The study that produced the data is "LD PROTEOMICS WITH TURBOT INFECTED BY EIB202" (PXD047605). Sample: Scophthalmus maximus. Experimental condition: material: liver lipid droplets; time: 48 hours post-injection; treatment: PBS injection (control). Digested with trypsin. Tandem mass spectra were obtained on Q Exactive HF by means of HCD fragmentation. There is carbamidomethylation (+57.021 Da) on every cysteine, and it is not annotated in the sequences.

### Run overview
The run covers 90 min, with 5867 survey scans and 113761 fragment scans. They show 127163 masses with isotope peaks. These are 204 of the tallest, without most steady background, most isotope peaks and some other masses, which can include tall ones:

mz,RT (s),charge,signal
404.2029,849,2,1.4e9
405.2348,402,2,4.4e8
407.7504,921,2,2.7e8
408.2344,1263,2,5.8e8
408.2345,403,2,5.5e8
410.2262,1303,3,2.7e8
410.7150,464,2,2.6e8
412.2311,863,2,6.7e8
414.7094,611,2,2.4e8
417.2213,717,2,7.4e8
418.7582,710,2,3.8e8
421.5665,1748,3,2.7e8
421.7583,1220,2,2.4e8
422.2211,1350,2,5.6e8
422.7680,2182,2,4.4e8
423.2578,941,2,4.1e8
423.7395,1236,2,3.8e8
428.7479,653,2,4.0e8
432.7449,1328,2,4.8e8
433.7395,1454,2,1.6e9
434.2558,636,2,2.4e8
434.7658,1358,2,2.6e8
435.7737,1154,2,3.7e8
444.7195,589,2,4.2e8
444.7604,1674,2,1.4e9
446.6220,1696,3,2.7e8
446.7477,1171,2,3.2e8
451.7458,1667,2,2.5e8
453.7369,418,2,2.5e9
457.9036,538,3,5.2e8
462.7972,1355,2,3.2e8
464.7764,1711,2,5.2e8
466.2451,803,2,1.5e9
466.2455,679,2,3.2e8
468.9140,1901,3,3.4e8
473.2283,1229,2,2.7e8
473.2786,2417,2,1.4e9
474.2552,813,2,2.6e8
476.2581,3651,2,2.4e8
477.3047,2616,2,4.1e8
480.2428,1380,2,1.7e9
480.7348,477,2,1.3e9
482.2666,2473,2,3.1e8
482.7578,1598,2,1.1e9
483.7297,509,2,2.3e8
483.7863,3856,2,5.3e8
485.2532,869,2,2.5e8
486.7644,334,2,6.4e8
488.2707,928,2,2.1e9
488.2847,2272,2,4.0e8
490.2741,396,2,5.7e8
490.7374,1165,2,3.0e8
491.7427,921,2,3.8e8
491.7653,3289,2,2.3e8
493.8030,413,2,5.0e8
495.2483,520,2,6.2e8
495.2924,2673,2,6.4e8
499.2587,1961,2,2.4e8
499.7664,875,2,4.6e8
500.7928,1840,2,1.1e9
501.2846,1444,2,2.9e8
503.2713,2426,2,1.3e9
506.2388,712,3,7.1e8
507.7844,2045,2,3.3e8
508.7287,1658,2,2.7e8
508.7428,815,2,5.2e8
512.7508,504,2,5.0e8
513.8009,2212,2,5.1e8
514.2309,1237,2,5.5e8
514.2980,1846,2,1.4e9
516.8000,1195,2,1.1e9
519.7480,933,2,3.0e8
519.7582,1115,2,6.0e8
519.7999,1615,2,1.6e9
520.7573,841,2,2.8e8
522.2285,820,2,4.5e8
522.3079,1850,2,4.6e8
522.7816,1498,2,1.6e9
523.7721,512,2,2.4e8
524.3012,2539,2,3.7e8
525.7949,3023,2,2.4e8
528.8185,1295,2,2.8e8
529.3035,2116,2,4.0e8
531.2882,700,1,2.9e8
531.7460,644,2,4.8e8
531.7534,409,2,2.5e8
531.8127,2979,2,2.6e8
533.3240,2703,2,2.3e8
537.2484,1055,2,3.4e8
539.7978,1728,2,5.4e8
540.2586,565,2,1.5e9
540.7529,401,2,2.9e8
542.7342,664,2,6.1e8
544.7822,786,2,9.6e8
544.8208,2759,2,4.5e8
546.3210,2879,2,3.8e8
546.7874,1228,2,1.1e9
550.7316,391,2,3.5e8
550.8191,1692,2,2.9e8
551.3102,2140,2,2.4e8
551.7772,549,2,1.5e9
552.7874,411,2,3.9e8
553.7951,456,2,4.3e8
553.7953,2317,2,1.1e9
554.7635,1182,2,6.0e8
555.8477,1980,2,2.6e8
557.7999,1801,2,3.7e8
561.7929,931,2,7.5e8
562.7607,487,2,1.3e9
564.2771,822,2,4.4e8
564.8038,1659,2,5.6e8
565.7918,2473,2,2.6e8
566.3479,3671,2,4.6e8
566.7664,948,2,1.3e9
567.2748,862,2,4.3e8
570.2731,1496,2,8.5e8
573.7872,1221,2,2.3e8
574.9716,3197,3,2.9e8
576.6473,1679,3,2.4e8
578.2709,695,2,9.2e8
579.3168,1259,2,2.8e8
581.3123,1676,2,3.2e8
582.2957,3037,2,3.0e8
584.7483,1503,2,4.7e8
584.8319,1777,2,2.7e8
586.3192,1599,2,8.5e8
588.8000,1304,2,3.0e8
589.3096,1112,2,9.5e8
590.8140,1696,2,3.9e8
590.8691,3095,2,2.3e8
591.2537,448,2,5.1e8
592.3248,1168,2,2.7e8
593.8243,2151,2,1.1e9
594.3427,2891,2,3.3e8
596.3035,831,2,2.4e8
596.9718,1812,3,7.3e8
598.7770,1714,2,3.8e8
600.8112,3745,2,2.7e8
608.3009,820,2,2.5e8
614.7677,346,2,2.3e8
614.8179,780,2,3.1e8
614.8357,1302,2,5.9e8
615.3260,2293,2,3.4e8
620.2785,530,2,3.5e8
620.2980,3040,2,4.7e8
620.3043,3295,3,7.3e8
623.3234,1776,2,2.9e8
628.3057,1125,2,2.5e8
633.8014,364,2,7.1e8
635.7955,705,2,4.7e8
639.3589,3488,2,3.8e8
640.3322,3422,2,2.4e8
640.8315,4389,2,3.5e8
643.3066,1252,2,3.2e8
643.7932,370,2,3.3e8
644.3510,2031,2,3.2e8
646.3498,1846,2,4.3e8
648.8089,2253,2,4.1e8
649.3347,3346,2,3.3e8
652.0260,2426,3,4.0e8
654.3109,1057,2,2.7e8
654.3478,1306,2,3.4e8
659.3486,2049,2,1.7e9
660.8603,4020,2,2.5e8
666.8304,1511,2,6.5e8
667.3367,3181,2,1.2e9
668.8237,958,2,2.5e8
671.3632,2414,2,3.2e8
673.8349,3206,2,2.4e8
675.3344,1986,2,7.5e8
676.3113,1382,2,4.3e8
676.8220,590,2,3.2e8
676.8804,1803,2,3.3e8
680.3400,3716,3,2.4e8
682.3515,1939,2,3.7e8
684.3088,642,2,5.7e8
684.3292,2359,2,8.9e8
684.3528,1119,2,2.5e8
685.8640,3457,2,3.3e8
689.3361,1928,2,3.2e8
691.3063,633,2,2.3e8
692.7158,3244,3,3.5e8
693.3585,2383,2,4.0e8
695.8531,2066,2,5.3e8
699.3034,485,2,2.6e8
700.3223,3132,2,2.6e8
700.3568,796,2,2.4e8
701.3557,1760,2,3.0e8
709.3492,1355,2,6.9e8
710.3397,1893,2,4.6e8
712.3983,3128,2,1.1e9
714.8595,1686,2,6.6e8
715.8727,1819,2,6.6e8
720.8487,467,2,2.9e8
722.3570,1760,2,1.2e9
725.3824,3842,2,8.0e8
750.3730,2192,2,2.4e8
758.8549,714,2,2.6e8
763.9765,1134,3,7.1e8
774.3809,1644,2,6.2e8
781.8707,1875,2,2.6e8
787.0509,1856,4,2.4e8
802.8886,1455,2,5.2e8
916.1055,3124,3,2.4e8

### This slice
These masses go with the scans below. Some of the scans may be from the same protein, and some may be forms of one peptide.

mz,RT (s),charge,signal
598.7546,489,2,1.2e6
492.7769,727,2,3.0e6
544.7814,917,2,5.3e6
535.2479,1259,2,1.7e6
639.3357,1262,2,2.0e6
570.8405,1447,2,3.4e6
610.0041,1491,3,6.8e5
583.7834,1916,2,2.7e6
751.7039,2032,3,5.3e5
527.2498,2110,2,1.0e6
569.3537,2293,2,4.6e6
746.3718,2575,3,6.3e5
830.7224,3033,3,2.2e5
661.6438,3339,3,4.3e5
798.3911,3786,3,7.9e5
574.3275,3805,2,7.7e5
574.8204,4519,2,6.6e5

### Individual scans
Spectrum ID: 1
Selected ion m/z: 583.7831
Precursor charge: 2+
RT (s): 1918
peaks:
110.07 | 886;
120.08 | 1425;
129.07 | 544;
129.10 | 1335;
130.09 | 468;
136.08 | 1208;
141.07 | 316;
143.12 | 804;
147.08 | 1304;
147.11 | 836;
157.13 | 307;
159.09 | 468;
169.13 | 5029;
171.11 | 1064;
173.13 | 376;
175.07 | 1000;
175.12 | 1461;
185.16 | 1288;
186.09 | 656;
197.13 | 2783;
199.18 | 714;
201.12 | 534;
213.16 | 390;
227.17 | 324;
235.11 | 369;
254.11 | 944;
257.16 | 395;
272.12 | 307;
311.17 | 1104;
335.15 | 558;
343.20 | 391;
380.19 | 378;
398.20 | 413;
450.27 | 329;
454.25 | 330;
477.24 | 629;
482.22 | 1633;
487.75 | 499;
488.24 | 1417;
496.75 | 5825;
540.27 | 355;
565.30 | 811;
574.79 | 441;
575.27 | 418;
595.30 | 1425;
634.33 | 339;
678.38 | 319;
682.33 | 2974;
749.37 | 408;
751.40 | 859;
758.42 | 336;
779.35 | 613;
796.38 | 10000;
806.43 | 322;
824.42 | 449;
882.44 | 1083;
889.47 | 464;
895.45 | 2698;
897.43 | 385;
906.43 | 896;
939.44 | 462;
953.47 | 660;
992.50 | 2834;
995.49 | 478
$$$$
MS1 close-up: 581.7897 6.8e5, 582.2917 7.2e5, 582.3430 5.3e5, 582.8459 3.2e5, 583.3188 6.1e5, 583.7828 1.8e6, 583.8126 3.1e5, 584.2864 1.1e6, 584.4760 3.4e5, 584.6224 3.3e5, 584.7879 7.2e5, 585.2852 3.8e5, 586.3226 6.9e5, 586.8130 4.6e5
Rank 1: SSPVNSIFCR
Confidence: 99%
From: Endoplasmic reticulum lectin (ERLEC1, A0A8D3A4H9)
Ions assigned: y1 +R = 175.12; y2 +C = 335.15; y3 +F = 482.22; y4 +I = 595.30; y5 +S = 682.33; y6 +N = 796.38; y7 +V = 895.45; y8 +P = 992.50; y8++ = 496.75; y9++ +S = 540.27; b2 +SS = 175.07; b3 +P = 272.12; y6-NH3 = 779.35; y8-H2O++ = 487.75; y8-NH3++ = 488.24; b3-H2O = 254.11; a2 = 147.08; parent-NH3++ = 575.27; int(PV-CO) = 169.13; int(SI-CO) = 173.13; int(PV) = 197.13; int(SI) = 201.12; int(PVN) = 311.17; int(SPVN) = 398.20; imm F = 120.08

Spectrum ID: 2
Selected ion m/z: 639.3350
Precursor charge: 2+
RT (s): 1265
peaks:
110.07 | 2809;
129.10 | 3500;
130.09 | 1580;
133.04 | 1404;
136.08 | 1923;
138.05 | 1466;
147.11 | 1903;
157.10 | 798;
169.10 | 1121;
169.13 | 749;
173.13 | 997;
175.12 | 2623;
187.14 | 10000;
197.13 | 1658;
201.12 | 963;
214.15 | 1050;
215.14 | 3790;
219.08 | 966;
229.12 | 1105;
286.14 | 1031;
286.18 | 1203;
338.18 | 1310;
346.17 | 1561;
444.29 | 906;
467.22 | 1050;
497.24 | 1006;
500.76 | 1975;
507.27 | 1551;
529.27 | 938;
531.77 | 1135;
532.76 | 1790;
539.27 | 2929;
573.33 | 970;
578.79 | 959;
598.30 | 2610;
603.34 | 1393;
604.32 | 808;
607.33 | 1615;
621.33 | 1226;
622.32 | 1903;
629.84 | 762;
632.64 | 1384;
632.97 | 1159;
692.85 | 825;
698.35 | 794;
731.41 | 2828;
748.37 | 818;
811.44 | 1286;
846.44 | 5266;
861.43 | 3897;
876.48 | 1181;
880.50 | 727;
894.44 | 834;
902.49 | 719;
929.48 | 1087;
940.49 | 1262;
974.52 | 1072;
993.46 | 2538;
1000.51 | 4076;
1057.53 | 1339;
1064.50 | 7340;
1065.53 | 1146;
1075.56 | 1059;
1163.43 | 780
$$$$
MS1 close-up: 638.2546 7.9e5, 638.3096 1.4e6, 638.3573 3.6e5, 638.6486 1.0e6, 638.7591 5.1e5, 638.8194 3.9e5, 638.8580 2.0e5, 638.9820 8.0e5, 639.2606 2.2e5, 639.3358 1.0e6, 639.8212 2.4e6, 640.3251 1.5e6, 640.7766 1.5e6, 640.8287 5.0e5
Rank 1: SLHELYGM[+15.9949]ALK
Confidence: 70%
From: Golgi resident protein GCP60 (F2P81_024176, A0A6A4RM21), if the peptide is right
Ions assigned: y1 +K = 147.11; y6 = 698.35; y7 +L = 811.44; y8 +E = 940.49; y9++ +H = 539.27; b2 +SL = 201.12; b3 +H = 338.18; b4 +E = 467.22; y1-H2O = 129.10; y1-NH3 = 130.09; y8-CH4SO = 876.48; y9-CH4SO++ = 507.27; a2 = 173.13; parent-CH4SO++ = 607.33; imm H = 110.07; imm Y = 136.08

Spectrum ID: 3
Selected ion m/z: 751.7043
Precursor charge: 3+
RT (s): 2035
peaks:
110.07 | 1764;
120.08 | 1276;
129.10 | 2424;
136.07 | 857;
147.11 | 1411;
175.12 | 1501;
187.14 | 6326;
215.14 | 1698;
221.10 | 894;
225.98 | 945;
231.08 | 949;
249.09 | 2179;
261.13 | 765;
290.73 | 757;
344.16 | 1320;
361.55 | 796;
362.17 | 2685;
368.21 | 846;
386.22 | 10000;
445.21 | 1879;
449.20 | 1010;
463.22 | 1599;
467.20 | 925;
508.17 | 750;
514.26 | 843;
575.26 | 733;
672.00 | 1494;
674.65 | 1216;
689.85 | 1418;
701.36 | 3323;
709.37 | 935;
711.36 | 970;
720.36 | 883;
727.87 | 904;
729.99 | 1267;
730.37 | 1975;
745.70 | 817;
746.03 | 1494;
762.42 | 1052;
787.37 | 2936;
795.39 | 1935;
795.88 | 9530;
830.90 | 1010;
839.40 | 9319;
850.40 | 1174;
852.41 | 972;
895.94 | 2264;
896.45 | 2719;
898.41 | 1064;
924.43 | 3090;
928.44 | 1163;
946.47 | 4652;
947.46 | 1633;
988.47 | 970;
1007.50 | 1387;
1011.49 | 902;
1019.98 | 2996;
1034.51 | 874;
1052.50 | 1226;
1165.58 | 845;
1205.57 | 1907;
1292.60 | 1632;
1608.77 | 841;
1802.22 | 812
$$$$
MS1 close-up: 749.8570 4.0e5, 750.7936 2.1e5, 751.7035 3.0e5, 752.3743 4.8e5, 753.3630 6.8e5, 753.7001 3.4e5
Rank 1: TIM[+15.9949]TLSPDNVLQHGGATDPNR
Confidence: 99%
From: Putative prostaglandin F2 receptor negative regulator (SMAX5B_013653, A0A2U9B9X6)
Ions assigned: y1 +R = 175.12; y3 +PN = 386.22; y8 = 787.37; y9 +H = 924.43; y11 +LQ = 1165.58; y13++ +NV = 689.85; y15++ +PD = 795.88; y16++ +S = 839.40; y17++ +L = 895.94; y18++ +T = 946.47; y19++ +M[+15.9949] = 1019.98; b2 +TI = 215.14; b3 +M[+15.9949] = 362.17; b4 +T = 463.22; y3-H2O = 368.21; y16-NH3++ = 830.90; b3-H2O = 344.16; b4-H2O = 445.21; a2 = 187.14; parent-CH4SO+++ = 730.37; parent-H2O+++ = 745.70; parent-NH3+++ = 746.03; int(M[+15.9949]T-CO) = 221.10; int(M[+15.9949]T-H2O) = 231.08; int(M[+15.9949]T) = 249.09; int(IM[+15.9949]) = 261.13; imm H = 110.07; y17++ isotope = 896.45

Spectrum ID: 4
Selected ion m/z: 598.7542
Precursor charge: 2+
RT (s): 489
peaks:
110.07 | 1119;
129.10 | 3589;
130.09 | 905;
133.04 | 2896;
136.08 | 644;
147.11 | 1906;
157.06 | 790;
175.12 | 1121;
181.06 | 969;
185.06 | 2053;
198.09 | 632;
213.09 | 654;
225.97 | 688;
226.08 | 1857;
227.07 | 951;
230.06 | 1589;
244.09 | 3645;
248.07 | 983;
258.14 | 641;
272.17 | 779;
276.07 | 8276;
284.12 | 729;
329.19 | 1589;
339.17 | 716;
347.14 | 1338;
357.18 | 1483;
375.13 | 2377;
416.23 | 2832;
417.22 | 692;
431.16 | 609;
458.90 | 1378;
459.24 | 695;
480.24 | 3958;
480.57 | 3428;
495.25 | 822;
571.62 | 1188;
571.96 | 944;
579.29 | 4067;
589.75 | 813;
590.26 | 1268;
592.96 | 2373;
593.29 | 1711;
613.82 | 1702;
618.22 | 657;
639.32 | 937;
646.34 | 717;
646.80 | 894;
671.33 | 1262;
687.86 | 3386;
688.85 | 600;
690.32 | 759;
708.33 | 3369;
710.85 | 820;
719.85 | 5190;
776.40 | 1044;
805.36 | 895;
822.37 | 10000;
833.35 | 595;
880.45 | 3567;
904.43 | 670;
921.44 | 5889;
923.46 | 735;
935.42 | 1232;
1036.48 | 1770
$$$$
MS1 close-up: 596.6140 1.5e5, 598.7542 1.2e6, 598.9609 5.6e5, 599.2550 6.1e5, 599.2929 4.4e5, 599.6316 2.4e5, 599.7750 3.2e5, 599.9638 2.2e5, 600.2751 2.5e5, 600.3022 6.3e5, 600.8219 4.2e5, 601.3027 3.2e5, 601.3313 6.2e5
Rank 1: CDVNEYSGPR
Confidence: 99%
From: Putative prostaglandin F2 receptor negative regulator (SMAX5B_013653, A0A2U9B9X6)
Ions assigned: y1 +R = 175.12; y2 +P = 272.17; y3 +G = 329.19; y4 +S = 416.23; y5 +Y = 579.29; y6 +E = 708.33; y7 +N = 822.37; y8 +V = 921.44; y9 +D = 1036.48; b2 +CD = 276.07; b3 +V = 375.13; b5 +NE = 618.22; y6-H2O = 690.32; a1 = 133.04; a2 = 248.07; a3 = 347.14; parent-H2O++ = 589.75; int(NE-H2O) = 226.08; int(NE) = 244.09; imm Y = 136.08

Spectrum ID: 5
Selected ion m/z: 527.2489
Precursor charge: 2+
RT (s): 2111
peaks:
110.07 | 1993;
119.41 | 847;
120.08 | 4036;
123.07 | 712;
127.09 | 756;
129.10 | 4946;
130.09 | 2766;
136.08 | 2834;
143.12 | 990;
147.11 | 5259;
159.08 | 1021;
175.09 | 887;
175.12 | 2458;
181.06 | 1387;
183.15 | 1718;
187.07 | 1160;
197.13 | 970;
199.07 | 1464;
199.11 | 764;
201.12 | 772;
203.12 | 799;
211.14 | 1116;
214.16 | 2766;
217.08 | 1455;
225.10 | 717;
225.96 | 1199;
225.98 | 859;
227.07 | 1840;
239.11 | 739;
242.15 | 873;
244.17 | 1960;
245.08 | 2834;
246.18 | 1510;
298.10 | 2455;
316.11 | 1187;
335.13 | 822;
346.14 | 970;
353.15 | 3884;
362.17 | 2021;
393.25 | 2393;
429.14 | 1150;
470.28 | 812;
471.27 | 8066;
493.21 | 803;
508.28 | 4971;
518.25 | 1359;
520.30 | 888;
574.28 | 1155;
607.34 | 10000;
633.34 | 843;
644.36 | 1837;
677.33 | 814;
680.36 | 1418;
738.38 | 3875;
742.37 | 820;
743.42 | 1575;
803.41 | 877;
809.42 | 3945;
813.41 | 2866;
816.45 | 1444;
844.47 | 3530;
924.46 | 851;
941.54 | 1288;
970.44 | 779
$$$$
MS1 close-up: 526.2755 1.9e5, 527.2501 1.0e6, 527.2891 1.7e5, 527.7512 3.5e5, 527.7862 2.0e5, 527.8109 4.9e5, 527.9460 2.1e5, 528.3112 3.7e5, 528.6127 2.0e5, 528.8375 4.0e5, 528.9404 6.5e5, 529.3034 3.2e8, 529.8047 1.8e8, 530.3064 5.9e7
Rank 1: EDAMVDFVK
Confidence: 99%
From: Golgi resident protein GCP60 (F2P81_024176, A0A6A4RM21)
Ions assigned: y1 +K = 147.11; y2 +V = 246.18; y3 +F = 393.25; y4 +D = 508.28; y5 +V = 607.34; y6 +M = 738.38; y7 +A = 809.42; y8 +D = 924.46; b2 +ED = 245.08; b3 +A = 316.11; y1-H2O = 129.10; y1-NH3 = 130.09; b2-H2O = 227.07; b3-H2O = 298.10; b4-H2O = 429.14; a2 = 217.08; parent-H2O++ = 518.25; int(DA-CO) = 159.08; int(DA) = 187.07; int(MVD) = 346.14; int(VDF) = 362.17; imm F = 120.08

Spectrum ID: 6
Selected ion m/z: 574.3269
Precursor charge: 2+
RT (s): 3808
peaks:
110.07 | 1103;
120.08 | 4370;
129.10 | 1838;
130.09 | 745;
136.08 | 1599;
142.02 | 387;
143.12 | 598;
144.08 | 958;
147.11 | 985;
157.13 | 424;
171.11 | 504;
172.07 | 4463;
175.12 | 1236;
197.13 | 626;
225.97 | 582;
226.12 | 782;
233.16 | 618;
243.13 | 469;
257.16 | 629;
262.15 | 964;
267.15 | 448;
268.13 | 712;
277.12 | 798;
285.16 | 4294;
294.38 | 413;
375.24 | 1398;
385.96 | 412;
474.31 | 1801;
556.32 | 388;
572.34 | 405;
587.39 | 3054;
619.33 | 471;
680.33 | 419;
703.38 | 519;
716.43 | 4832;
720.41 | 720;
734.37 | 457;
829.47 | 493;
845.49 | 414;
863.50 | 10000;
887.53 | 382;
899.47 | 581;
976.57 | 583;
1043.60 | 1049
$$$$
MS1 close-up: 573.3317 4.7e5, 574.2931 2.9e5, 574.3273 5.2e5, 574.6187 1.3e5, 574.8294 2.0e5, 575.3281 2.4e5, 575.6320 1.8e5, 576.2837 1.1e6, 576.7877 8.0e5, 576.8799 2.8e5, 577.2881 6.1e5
Rank 1: NGLFELVISR
Confidence: 99%
From: Putative prostaglandin F2 receptor negative regulator (SMAX5B_013653, A0A2U9B9X6)
Ions assigned: y1 +R = 175.12; y2 +S = 262.15; y3 +I = 375.24; y4 +V = 474.31; y5 +L = 587.39; y6 +E = 716.43; y7 +F = 863.50; y8 +L = 976.57; b2 +NG = 172.07; b3 +L = 285.16; y7-H2O = 845.49; b3-H2O = 267.15; b3-NH3 = 268.13; a2 = 144.08; a3 = 257.16; int(GL-CO) = 143.12; int(GL) = 171.11; int(EL) = 243.13; int(FE) = 277.12; imm F = 120.08

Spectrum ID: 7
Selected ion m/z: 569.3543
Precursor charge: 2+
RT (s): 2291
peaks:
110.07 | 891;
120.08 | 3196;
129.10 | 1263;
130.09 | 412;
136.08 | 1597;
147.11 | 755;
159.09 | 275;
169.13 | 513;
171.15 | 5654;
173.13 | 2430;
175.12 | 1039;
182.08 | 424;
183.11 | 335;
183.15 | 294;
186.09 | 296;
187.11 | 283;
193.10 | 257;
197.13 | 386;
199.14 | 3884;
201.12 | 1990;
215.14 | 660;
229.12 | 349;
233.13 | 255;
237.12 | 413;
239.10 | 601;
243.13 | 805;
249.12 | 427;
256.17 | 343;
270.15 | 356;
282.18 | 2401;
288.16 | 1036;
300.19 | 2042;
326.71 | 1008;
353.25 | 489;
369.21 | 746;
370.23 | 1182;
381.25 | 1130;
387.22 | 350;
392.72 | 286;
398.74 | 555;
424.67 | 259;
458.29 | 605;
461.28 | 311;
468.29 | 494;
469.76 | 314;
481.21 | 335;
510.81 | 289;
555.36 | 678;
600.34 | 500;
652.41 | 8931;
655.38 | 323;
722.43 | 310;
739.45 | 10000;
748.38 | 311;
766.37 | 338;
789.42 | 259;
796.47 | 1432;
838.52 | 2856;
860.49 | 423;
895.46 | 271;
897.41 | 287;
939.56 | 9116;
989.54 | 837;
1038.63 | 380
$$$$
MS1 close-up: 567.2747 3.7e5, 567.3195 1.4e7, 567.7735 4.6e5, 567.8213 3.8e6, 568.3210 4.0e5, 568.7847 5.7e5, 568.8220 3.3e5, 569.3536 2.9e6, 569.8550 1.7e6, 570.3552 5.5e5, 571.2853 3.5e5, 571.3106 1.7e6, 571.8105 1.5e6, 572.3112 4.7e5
Rank 1: VVTVSPGPLIR
Confidence: 99%
From: Putative prostaglandin F2 receptor negative regulator (SMAX5B_013653, A0A2U9B9X6)
Ions assigned: y1 +R = 175.12; y5 = 555.36; y6 +P = 652.41; y6++ = 326.71; y7 +S = 739.45; y7++ = 370.23; y8 +V = 838.52; y9 +T = 939.56; y10 +V = 1038.63; b2 +VV = 199.14; b3 +T = 300.19; y9-H2O++ = 461.28; y10-H2O++ = 510.81; b3-H2O = 282.18; b4-H2O = 381.25; a2 = 171.15; int(VT-CO) = 173.13; int(VT-H2O) = 183.11; int(VS) = 187.11; int(VT) = 201.12; int(TVS-H2O) = 270.15; int(TVS) = 288.16; int(VTVS) = 387.22

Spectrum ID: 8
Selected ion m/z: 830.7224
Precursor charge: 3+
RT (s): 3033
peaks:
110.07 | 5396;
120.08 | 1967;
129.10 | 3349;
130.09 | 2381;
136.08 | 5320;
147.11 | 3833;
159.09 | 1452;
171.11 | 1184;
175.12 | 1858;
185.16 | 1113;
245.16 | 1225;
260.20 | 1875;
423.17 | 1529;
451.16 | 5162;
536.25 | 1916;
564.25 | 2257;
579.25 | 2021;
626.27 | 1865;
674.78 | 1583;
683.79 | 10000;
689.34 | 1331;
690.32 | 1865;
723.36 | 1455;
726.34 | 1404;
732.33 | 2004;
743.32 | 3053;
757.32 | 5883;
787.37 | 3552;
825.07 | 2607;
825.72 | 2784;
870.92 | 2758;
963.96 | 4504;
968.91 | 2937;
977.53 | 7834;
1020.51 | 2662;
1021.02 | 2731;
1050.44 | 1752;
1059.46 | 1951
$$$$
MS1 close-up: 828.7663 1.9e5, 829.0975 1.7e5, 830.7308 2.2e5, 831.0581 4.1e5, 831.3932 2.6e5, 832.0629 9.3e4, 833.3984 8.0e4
Rank 1: [-17.0265]-QDSHLSVYGGSHDFPGEGTYLLK
Confidence: 90%
From: a variant or close relative of Golgi resident protein GCP60 (F2P81_024176, A0A6A4RM21)
Ions assigned: y1 +K = 147.11; y2 +L = 260.20; y9 = 977.53; y16++ = 870.92; y18++ +SV = 963.96; y19++ +L = 1020.51; b4 = 451.16; b5 +L = 564.25; b12++ = 626.27; b13++ +D = 683.79; b14++ +F = 757.32; b20++ = 1059.46; y1-H2O = 129.10; y1-NH3 = 130.09; y13-H2O++ = 723.36; b7-H2O = 732.33; b13-H2O++ = 674.78; b19-H2O++ = 968.91; b20-H2O++ = 1050.44; a5 = 536.25; imm H = 110.07; imm F = 120.08; imm Y = 136.08

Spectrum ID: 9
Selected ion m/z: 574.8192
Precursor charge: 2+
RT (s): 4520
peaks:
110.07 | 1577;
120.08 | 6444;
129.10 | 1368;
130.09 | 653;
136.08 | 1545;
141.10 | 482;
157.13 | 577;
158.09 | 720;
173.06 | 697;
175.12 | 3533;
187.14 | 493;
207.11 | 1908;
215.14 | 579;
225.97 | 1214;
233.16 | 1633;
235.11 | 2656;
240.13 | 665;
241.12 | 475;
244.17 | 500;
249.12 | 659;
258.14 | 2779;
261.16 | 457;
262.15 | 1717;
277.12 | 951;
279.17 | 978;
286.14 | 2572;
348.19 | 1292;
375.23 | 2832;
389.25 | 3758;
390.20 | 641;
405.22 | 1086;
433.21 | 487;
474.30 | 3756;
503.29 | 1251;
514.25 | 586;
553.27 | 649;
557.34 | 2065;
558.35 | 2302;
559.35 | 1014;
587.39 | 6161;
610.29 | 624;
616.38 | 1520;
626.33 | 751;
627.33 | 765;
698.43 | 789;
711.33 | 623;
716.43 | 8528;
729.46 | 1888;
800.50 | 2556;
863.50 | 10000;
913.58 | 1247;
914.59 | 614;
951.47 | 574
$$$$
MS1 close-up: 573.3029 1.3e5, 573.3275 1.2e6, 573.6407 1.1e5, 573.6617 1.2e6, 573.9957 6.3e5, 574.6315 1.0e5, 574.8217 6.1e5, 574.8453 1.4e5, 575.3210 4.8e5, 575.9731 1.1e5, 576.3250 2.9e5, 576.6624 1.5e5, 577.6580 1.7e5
Compared with scan 6, this peptide measures about 0.98 Da heavier. The peaks in common include scan 6's y1, y2, y3, y4, y5, y6 and y7. Shifted by that mass: scan 6's b2 to 173.06, b3 to 286.14.
Rank 1: N[+0.9840]GLFELVISR
Confidence: 98%
From: Putative prostaglandin F2 receptor negative regulator (SMAX5B_013653, A0A2U9B9X6)
Ions assigned: y1 +R = 175.12; y2 +S = 262.15; y3 +I = 375.23; y4 +V = 474.30; y5 +L = 587.39; y6 +E = 716.43; y7 +F = 863.50; b2 +N[+0.9840]G = 173.06; b3 +L = 286.14; b4 +F = 433.21; y1-NH3 = 158.09; y6-H2O = 698.43; a3 = 258.14; a4 = 405.22; int(LF-CO) = 233.16; int(FE-CO) = 249.12; int(LF) = 261.16; int(FE) = 277.12; int(LFE) = 390.20; imm F = 120.08

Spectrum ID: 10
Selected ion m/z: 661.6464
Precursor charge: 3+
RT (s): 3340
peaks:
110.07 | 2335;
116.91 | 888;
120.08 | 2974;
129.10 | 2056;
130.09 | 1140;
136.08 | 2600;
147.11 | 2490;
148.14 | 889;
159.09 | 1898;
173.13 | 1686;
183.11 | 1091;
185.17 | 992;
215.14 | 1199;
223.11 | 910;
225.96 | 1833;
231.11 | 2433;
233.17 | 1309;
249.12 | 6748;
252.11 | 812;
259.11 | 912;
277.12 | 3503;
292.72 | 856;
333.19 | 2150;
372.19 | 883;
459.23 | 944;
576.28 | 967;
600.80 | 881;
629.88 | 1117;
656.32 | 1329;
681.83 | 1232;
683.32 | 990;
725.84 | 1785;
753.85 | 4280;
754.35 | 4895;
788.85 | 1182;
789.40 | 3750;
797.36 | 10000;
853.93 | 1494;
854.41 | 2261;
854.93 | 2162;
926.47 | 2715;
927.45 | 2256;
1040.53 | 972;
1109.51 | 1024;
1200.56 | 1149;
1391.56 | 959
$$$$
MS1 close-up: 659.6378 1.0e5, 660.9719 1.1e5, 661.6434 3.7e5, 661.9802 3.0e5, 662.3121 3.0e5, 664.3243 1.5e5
Rank 1: EFLSGSYCLHGGVGWWK
Confidence: 99%
From: Endoplasmic reticulum lectin (ERLEC1, A0A8D3A4H9)
Ions assigned: y1 +K = 147.11; y2 +W = 333.19; y7 = 789.40; y8 +H = 926.47; y11++ +YCL = 681.83; y13++ +GS = 753.85; y14++ +S = 797.36; y16++ +FL = 927.45; b2 +EF = 277.12; y1-H2O = 129.10; y1-NH3 = 130.09; y14-NH3++ = 788.85; b2-H2O = 259.11; b3-H2O = 372.19; b4-H2O = 459.23; a2 = 249.12; int(HGG) = 252.11; imm H = 110.07; imm F = 120.08; imm Y = 136.08; imm W = 159.09; y13++ isotope = 754.35

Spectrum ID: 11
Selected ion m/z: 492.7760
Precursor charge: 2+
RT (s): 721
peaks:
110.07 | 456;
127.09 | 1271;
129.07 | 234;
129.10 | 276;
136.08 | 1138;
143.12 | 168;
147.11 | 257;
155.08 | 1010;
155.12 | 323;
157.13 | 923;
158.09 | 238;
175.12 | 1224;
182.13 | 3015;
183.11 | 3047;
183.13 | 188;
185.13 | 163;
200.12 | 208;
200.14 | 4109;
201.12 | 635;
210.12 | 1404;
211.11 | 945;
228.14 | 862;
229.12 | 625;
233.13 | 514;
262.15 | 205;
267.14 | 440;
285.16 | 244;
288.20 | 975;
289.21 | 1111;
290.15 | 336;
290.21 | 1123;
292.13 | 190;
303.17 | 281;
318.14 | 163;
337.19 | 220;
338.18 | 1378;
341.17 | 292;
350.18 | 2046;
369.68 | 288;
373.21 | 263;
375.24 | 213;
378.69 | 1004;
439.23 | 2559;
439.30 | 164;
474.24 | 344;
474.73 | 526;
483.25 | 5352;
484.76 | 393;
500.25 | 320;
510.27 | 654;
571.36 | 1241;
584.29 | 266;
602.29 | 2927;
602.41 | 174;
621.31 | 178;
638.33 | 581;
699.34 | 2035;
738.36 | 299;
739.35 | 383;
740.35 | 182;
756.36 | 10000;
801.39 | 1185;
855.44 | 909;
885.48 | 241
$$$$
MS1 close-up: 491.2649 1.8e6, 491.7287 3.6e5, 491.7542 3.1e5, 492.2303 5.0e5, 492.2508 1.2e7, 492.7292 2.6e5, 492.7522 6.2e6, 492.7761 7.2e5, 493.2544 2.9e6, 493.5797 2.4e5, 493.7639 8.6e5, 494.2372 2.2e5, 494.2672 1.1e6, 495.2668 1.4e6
Rank 1: VEGQPVSIR
Confidence: 85%
From: Putative prostaglandin F2 receptor negative regulator (SMAX5B_013653, A0A2U9B9X6)
Ions assigned: y1 +R = 175.12; y2 +I = 288.20; y3 +S = 375.24; y5 +PV = 571.36; y8 +EGQ = 885.48; b2 +VE = 229.12; y1-NH3 = 158.09; b2-H2O = 211.11; a2 = 201.12
Probable second peptide in the scan: QVGPYTYR (2+, m/z 492.25): b2 = 228.14; b3 = 285.16; y2 = 338.18; y3 = 439.23; y4 = 602.29; y5 = 699.34; y6 = 756.36; y7 = 855.44

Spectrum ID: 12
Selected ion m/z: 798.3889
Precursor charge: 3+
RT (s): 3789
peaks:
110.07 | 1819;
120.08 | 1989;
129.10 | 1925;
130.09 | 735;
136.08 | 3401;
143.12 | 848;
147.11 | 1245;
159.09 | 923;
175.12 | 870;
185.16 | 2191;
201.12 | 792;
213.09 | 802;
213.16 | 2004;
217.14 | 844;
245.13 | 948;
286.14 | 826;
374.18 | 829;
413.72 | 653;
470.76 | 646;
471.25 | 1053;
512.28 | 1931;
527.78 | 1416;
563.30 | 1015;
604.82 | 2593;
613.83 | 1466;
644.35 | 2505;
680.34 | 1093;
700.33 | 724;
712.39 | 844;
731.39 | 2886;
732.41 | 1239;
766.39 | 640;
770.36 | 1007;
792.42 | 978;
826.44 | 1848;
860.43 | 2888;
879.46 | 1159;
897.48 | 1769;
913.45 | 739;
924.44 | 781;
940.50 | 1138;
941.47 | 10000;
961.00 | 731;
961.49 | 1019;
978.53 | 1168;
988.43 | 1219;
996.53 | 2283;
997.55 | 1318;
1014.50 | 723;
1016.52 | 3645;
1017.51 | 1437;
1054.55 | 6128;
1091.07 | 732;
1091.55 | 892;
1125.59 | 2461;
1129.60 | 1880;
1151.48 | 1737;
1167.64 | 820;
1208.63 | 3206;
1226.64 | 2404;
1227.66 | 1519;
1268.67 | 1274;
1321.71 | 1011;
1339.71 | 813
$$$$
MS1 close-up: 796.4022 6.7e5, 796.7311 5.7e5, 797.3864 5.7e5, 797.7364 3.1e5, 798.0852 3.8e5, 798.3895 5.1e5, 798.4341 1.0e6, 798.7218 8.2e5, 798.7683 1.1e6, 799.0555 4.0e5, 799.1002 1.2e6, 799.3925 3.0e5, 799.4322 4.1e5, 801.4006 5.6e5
Rank 1: MLEPQTCQYILGVESPVICR
Confidence: 90%
From: Endoplasmic reticulum lectin (ERLEC1, A0A8D3A4H9)
Ions assigned: y1 +R = 175.12; y5 = 644.35; y6 +S = 731.39; y7 +E = 860.43; y9 +GV = 1016.52; y10 +L = 1129.60; b2 +ML = 245.13; b3 +E = 374.18; b6 +PQT = 700.33; b8 +CQ = 988.43; b9 +Y = 1151.48; y8-H2O = 941.47; y8-H2O++ = 471.25; a2 = 217.14; int(GVE) = 286.14; imm Y = 136.08

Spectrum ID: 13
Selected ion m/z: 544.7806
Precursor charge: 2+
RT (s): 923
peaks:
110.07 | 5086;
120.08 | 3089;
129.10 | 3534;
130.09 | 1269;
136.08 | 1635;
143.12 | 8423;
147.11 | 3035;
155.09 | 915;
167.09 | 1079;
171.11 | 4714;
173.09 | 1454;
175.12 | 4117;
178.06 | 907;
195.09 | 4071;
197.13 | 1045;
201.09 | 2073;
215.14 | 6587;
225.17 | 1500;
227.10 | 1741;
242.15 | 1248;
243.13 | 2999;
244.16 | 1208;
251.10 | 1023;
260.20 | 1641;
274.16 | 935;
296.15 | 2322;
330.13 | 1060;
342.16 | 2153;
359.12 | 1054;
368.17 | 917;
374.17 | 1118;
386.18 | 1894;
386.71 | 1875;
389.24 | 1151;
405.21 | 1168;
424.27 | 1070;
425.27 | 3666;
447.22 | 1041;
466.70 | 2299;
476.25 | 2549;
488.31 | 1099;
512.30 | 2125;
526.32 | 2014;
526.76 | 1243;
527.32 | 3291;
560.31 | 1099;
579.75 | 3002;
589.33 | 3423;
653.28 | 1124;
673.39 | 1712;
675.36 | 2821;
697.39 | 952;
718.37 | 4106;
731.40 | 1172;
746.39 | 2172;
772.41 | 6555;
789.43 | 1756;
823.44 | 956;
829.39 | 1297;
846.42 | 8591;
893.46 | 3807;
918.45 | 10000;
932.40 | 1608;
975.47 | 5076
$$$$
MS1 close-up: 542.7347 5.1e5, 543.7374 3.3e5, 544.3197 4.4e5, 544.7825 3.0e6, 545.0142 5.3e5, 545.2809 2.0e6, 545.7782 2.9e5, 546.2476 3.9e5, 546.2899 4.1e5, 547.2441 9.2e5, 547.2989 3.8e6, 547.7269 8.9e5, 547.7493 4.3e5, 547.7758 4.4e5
Rank 1: LEDNEVELK
Confidence: 90%
From: Putative prostaglandin F2 receptor negative regulator (SMAX5B_013653, A0A2U9B9X6)
Ions assigned: y1 +K = 147.11; y2 +L = 260.20; y3 +E = 389.24; y4 +V = 488.31; y6 +NE = 731.40; y7 +D = 846.42; y8 +E = 975.47; b2 +LE = 243.13; y1-H2O = 129.10; y1-NH3 = 130.09; y7-NH3 = 829.39; a2 = 215.14; int(EDN) = 359.12
Probable second peptide in the scan: AVAEELATER (2+, m/z 544.78): b2 = 171.11; y1 = 175.12; b3 = 242.15; y3 = 405.21; y4 = 476.25; y5 = 589.33; y6 = 718.37; y8 = 918.45

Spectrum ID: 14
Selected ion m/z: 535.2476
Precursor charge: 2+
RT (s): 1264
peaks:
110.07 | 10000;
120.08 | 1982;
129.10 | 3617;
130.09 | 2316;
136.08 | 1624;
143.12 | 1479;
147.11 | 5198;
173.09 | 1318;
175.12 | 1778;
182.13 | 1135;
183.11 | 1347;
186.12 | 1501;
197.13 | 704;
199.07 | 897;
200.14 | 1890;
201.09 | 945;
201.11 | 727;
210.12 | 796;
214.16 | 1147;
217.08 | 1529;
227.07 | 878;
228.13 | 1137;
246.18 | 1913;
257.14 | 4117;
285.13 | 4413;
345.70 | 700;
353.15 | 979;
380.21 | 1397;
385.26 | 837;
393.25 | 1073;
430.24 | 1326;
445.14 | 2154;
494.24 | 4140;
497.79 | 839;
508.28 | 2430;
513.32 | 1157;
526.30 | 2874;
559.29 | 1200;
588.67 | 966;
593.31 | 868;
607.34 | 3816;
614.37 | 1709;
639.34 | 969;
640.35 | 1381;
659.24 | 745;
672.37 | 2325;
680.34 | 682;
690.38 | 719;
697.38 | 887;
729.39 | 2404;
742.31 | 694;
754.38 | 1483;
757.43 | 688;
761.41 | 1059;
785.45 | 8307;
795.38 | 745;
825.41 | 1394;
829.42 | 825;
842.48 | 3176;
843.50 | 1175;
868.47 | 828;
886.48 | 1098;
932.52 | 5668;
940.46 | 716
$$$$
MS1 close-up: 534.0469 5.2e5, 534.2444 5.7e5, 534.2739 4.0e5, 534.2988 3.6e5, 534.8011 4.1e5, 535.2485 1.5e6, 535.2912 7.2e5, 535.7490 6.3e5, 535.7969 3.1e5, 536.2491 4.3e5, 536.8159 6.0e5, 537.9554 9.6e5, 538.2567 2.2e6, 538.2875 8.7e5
Against scan 5, this peptide measures about 16.00 Da heavier. Recurring here: scan 5's y1, y2, y3, y4 and y5. Shifted by that mass: scan 5's y6 to 754.38, y7 to 825.41.
Rank 1: EDAM[+15.9949]VDFVK
Confidence: 99%
From: Golgi resident protein GCP60 (F2P81_024176, A0A6A4RM21)
Ions assigned: y1 +K = 147.11; y2 +V = 246.18; y3 +F = 393.25; y4 +D = 508.28; y5 +V = 607.34; y6 +M[+15.9949] = 754.38; y7 +A = 825.41; y1-H2O = 129.10; y1-NH3 = 130.09; y6-CH4SO = 690.38; b2-H2O = 227.07; b4-H2O = 445.14; b6-H2O = 659.24; a2 = 217.08; imm F = 120.08
Probable second peptide in the scan: HFLIETGPR (2+, m/z 535.29): y1 = 175.12; b2 = 285.13; y4 = 430.24; y5 = 559.29; b5 = 640.35; y6 = 672.37; y7 = 785.45; y8 = 932.52

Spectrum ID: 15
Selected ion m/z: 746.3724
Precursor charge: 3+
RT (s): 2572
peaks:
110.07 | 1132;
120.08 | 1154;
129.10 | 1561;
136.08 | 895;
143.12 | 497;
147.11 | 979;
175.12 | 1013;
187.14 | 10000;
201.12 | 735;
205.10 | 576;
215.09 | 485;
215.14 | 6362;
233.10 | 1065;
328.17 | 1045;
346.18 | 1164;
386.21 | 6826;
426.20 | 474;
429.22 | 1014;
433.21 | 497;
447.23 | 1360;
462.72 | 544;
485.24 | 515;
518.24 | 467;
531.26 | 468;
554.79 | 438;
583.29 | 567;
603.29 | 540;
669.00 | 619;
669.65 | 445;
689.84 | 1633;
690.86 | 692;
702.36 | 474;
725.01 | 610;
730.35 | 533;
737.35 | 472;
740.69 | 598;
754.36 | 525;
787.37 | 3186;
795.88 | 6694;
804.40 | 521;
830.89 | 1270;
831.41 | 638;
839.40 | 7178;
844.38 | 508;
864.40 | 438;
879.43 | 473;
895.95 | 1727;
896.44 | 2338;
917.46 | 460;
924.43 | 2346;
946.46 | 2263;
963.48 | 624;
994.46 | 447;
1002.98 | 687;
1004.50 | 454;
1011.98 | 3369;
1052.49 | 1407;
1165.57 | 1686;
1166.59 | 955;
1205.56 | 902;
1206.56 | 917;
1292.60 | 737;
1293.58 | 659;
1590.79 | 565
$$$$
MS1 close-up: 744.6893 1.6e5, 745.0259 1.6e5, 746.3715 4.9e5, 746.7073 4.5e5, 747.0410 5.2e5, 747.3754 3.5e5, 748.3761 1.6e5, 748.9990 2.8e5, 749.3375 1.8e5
Relative to scan 3, this peptide measures about 16.00 Da lighter. Recurring here: scan 3's y8, y9, y11, y13++, y15++, y16++, y17++ and y18++. Shifted by that mass, divided by the ion's charge: that scan's b3 to 346.18, b4 to 447.23, y19++ to 1011.98.
Rank 1: TIMTLSPDNVLQHGGATDPNR
Confidence: 99%
From: Putative prostaglandin F2 receptor negative regulator (SMAX5B_013653, A0A2U9B9X6)
Ions assigned: y1 +R = 175.12; y3 +PN = 386.21; y7 = 730.35; y8 +G = 787.37; y9 +H = 924.43; y9++ = 462.72; y10 +Q = 1052.49; y11 +L = 1165.57; y11++ = 583.29; y13++ +NV = 689.84; y15 +PD = 1590.79; y15++ = 795.88; y16++ +S = 839.40; y17++ +L = 895.95; y18++ +T = 946.46; y19++ +M = 1011.98; b2 +TI = 215.14; b3 +M = 346.18; b4 +T = 447.23; y10-NH3++ = 518.24; y16-NH3++ = 830.89; y19-H2O++ = 1002.98; b3-H2O = 328.17; b4-H2O = 429.22; b18-H2O++ = 917.46; a2 = 187.14; parent-NH3+++ = 740.69; int(LS) = 201.12; int(MT-CO) = 205.10; int(MT-H2O) = 215.09; int(MT) = 233.10; int(PDNV) = 426.20; imm H = 110.07

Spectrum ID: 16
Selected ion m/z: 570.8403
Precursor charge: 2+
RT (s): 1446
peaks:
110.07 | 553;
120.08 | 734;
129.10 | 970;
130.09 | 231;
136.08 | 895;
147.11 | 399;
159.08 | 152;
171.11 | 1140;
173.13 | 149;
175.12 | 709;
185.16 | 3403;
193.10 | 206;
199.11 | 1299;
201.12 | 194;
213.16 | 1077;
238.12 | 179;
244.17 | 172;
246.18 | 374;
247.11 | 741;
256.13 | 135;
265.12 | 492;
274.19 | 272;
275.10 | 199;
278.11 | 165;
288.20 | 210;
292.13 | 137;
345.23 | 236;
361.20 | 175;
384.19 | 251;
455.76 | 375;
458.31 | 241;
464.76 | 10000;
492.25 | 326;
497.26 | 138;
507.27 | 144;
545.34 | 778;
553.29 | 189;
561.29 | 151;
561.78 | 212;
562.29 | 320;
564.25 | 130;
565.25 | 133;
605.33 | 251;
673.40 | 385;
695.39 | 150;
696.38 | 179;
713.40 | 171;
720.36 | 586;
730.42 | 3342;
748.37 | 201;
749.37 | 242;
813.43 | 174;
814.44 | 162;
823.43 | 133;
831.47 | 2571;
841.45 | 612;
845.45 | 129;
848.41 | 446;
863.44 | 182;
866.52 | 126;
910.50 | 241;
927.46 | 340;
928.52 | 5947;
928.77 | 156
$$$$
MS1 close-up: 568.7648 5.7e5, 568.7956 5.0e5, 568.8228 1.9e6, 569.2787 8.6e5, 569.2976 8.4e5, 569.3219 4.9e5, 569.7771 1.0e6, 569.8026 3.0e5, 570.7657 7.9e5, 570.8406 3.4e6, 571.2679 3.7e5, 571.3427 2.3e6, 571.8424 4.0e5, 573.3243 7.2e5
Rank 1: VIPTGQSLAVR
Confidence: 99%
From: Putative prostaglandin F2 receptor negative regulator (SMAX5B_013653, A0A2U9B9X6)
Ions assigned: y1 +R = 175.12; y2 +V = 274.19; y3 +A = 345.23; y4 +L = 458.31; y5 +S = 545.34; y6 +Q = 673.40; y7 +G = 730.42; y8 +T = 831.47; y9 +P = 928.52; y9++ = 464.76; b2 +VI = 213.16; y7-NH3 = 713.40; y8-NH3 = 814.44; y9-H2O++ = 455.76; a2 = 185.16; int(TG) = 159.08; int(AV) = 171.11; int(SL-CO) = 173.13; int(PT) = 199.11; int(SL) = 201.12; int(PTG-H2O) = 238.12; int(PTG) = 256.13; int(PTGQ) = 384.19

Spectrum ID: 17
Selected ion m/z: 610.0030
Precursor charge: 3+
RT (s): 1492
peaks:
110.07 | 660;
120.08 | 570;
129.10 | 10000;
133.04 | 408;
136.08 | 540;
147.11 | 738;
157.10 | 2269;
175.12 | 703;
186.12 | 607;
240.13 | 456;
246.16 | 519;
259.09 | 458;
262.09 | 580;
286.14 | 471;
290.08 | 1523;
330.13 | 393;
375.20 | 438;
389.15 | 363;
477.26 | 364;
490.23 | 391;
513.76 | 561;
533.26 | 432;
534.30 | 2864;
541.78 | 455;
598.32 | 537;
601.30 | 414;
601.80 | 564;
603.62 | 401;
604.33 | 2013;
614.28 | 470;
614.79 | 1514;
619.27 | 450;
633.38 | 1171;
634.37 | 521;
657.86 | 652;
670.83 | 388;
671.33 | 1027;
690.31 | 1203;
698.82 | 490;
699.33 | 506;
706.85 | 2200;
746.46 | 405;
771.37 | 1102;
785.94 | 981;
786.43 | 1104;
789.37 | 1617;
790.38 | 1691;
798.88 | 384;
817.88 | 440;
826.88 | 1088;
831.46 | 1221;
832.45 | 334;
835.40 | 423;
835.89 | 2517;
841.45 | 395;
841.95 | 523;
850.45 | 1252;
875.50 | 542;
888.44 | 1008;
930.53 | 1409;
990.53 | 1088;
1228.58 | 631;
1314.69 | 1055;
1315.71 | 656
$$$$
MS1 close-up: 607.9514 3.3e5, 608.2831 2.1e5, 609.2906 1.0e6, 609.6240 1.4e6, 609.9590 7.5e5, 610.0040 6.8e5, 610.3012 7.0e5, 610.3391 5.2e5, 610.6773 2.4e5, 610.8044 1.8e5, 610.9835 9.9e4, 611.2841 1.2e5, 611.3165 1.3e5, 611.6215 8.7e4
Rank 1: KEAGKPQVDEIVPVYR
Confidence: 99%
From: Golgi resident protein GCP60 (F2P81_024176, A0A6A4RM21)
Ions assigned: y1 +R = 175.12; y4 +PVY = 534.30; y5 +V = 633.38; y6 +I = 746.46; y7 +E = 875.50; y8 +D = 990.53; y11 +PQV = 1314.69; y11++ = 657.86; y14++ +AGK = 785.94; y15++ +E = 850.45; b9++ = 477.26; b10++ +E = 541.78; b11++ +I = 598.32; y15-H2O++ = 841.45; y15-NH3++ = 841.95; b2-H2O = 240.13; b10-NH3++ = 533.26; parent-NH3+++ = 604.33; imm Y = 136.08; y14++ isotope = 786.43
Probable second peptide in the scan: GVEEAIDSHVVAEDEAR (3+, m/z 609.29): b2 = 157.10; y2 = 246.16; b3 = 286.14; y3 = 375.20; y4 = 490.23; y5 = 619.27; y6 = 690.31; y8 = 888.44

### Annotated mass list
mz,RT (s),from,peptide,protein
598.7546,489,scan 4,CDVNEYSGPR,Putative prostaglandin F2 receptor negative regulator (A0A2U9B9X6)
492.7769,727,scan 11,VEGQPVSIR,Putative prostaglandin F2 receptor negative regulator (A0A2U9B9X6)
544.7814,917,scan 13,LEDNEVELK,Putative prostaglandin F2 receptor negative regulator (A0A2U9B9X6)
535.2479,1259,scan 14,EDAM[+15.9949]VDFVK,Golgi resident protein GCP60 (A0A6A4RM21)
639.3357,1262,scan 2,SLHELYGM[+15.9949]ALK (uncertain),"Golgi resident protein GCP60 (A0A6A4RM21), if the peptide is right"
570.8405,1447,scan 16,VIPTGQSLAVR,Putative prostaglandin F2 receptor negative regulator (A0A2U9B9X6)
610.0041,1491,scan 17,KEAGKPQVDEIVPVYR,Golgi resident protein GCP60 (A0A6A4RM21)
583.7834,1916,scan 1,SSPVNSIFCR,ERLEC1
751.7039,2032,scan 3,TIM[+15.9949]TLSPDNVLQHGGATDPNR,Putative prostaglandin F2 receptor negative regulator (A0A2U9B9X6)
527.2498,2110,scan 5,EDAMVDFVK,Golgi resident protein GCP60 (A0A6A4RM21)
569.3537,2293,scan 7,VVTVSPGPLIR,Putative prostaglandin F2 receptor negative regulator (A0A2U9B9X6)
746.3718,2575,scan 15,TIMTLSPDNVLQHGGATDPNR,Putative prostaglandin F2 receptor negative regulator (A0A2U9B9X6)
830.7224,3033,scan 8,[-17.0265]-QDSHLSVYGGSHDFPGEGTYLLK,a variant or close relative of Golgi resident protein GCP60 (A0A6A4RM21)
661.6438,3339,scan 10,EFLSGSYCLHGGVGWWK,ERLEC1
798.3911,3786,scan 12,MLEPQTCQYILGVESPVICR,ERLEC1
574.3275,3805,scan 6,NGLFELVISR,Putative prostaglandin F2 receptor negative regulator (A0A2U9B9X6)
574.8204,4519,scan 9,N[+0.9840]GLFELVISR,Putative prostaglandin F2 receptor negative regulator (A0A2U9B9X6)

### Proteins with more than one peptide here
- Scans 1, 10 and 12: 3 peptides of Endoplasmic reticulum lectin (ERLEC1, A0A8D3A4H9). These scans cover residues 398-407, 486-502 and 598-617 of its 632 residues.
- Scans 3, 4, 6, 7, 9, 11, 13, 15 and 16: 7 peptides of Putative prostaglandin F2 receptor negative regulator (SMAX5B_013653, A0A2U9B9X6). These scans cover residues 72-101, 147-155, 274-283, 322-332 and 652-672 of its 927 residues.
- Scans 5, 8, 14 and 17: 3 peptides of Golgi resident protein GCP60 (F2P81_024176, A0A6A4RM21) or of its close relatives. Scan 2 may belong here too.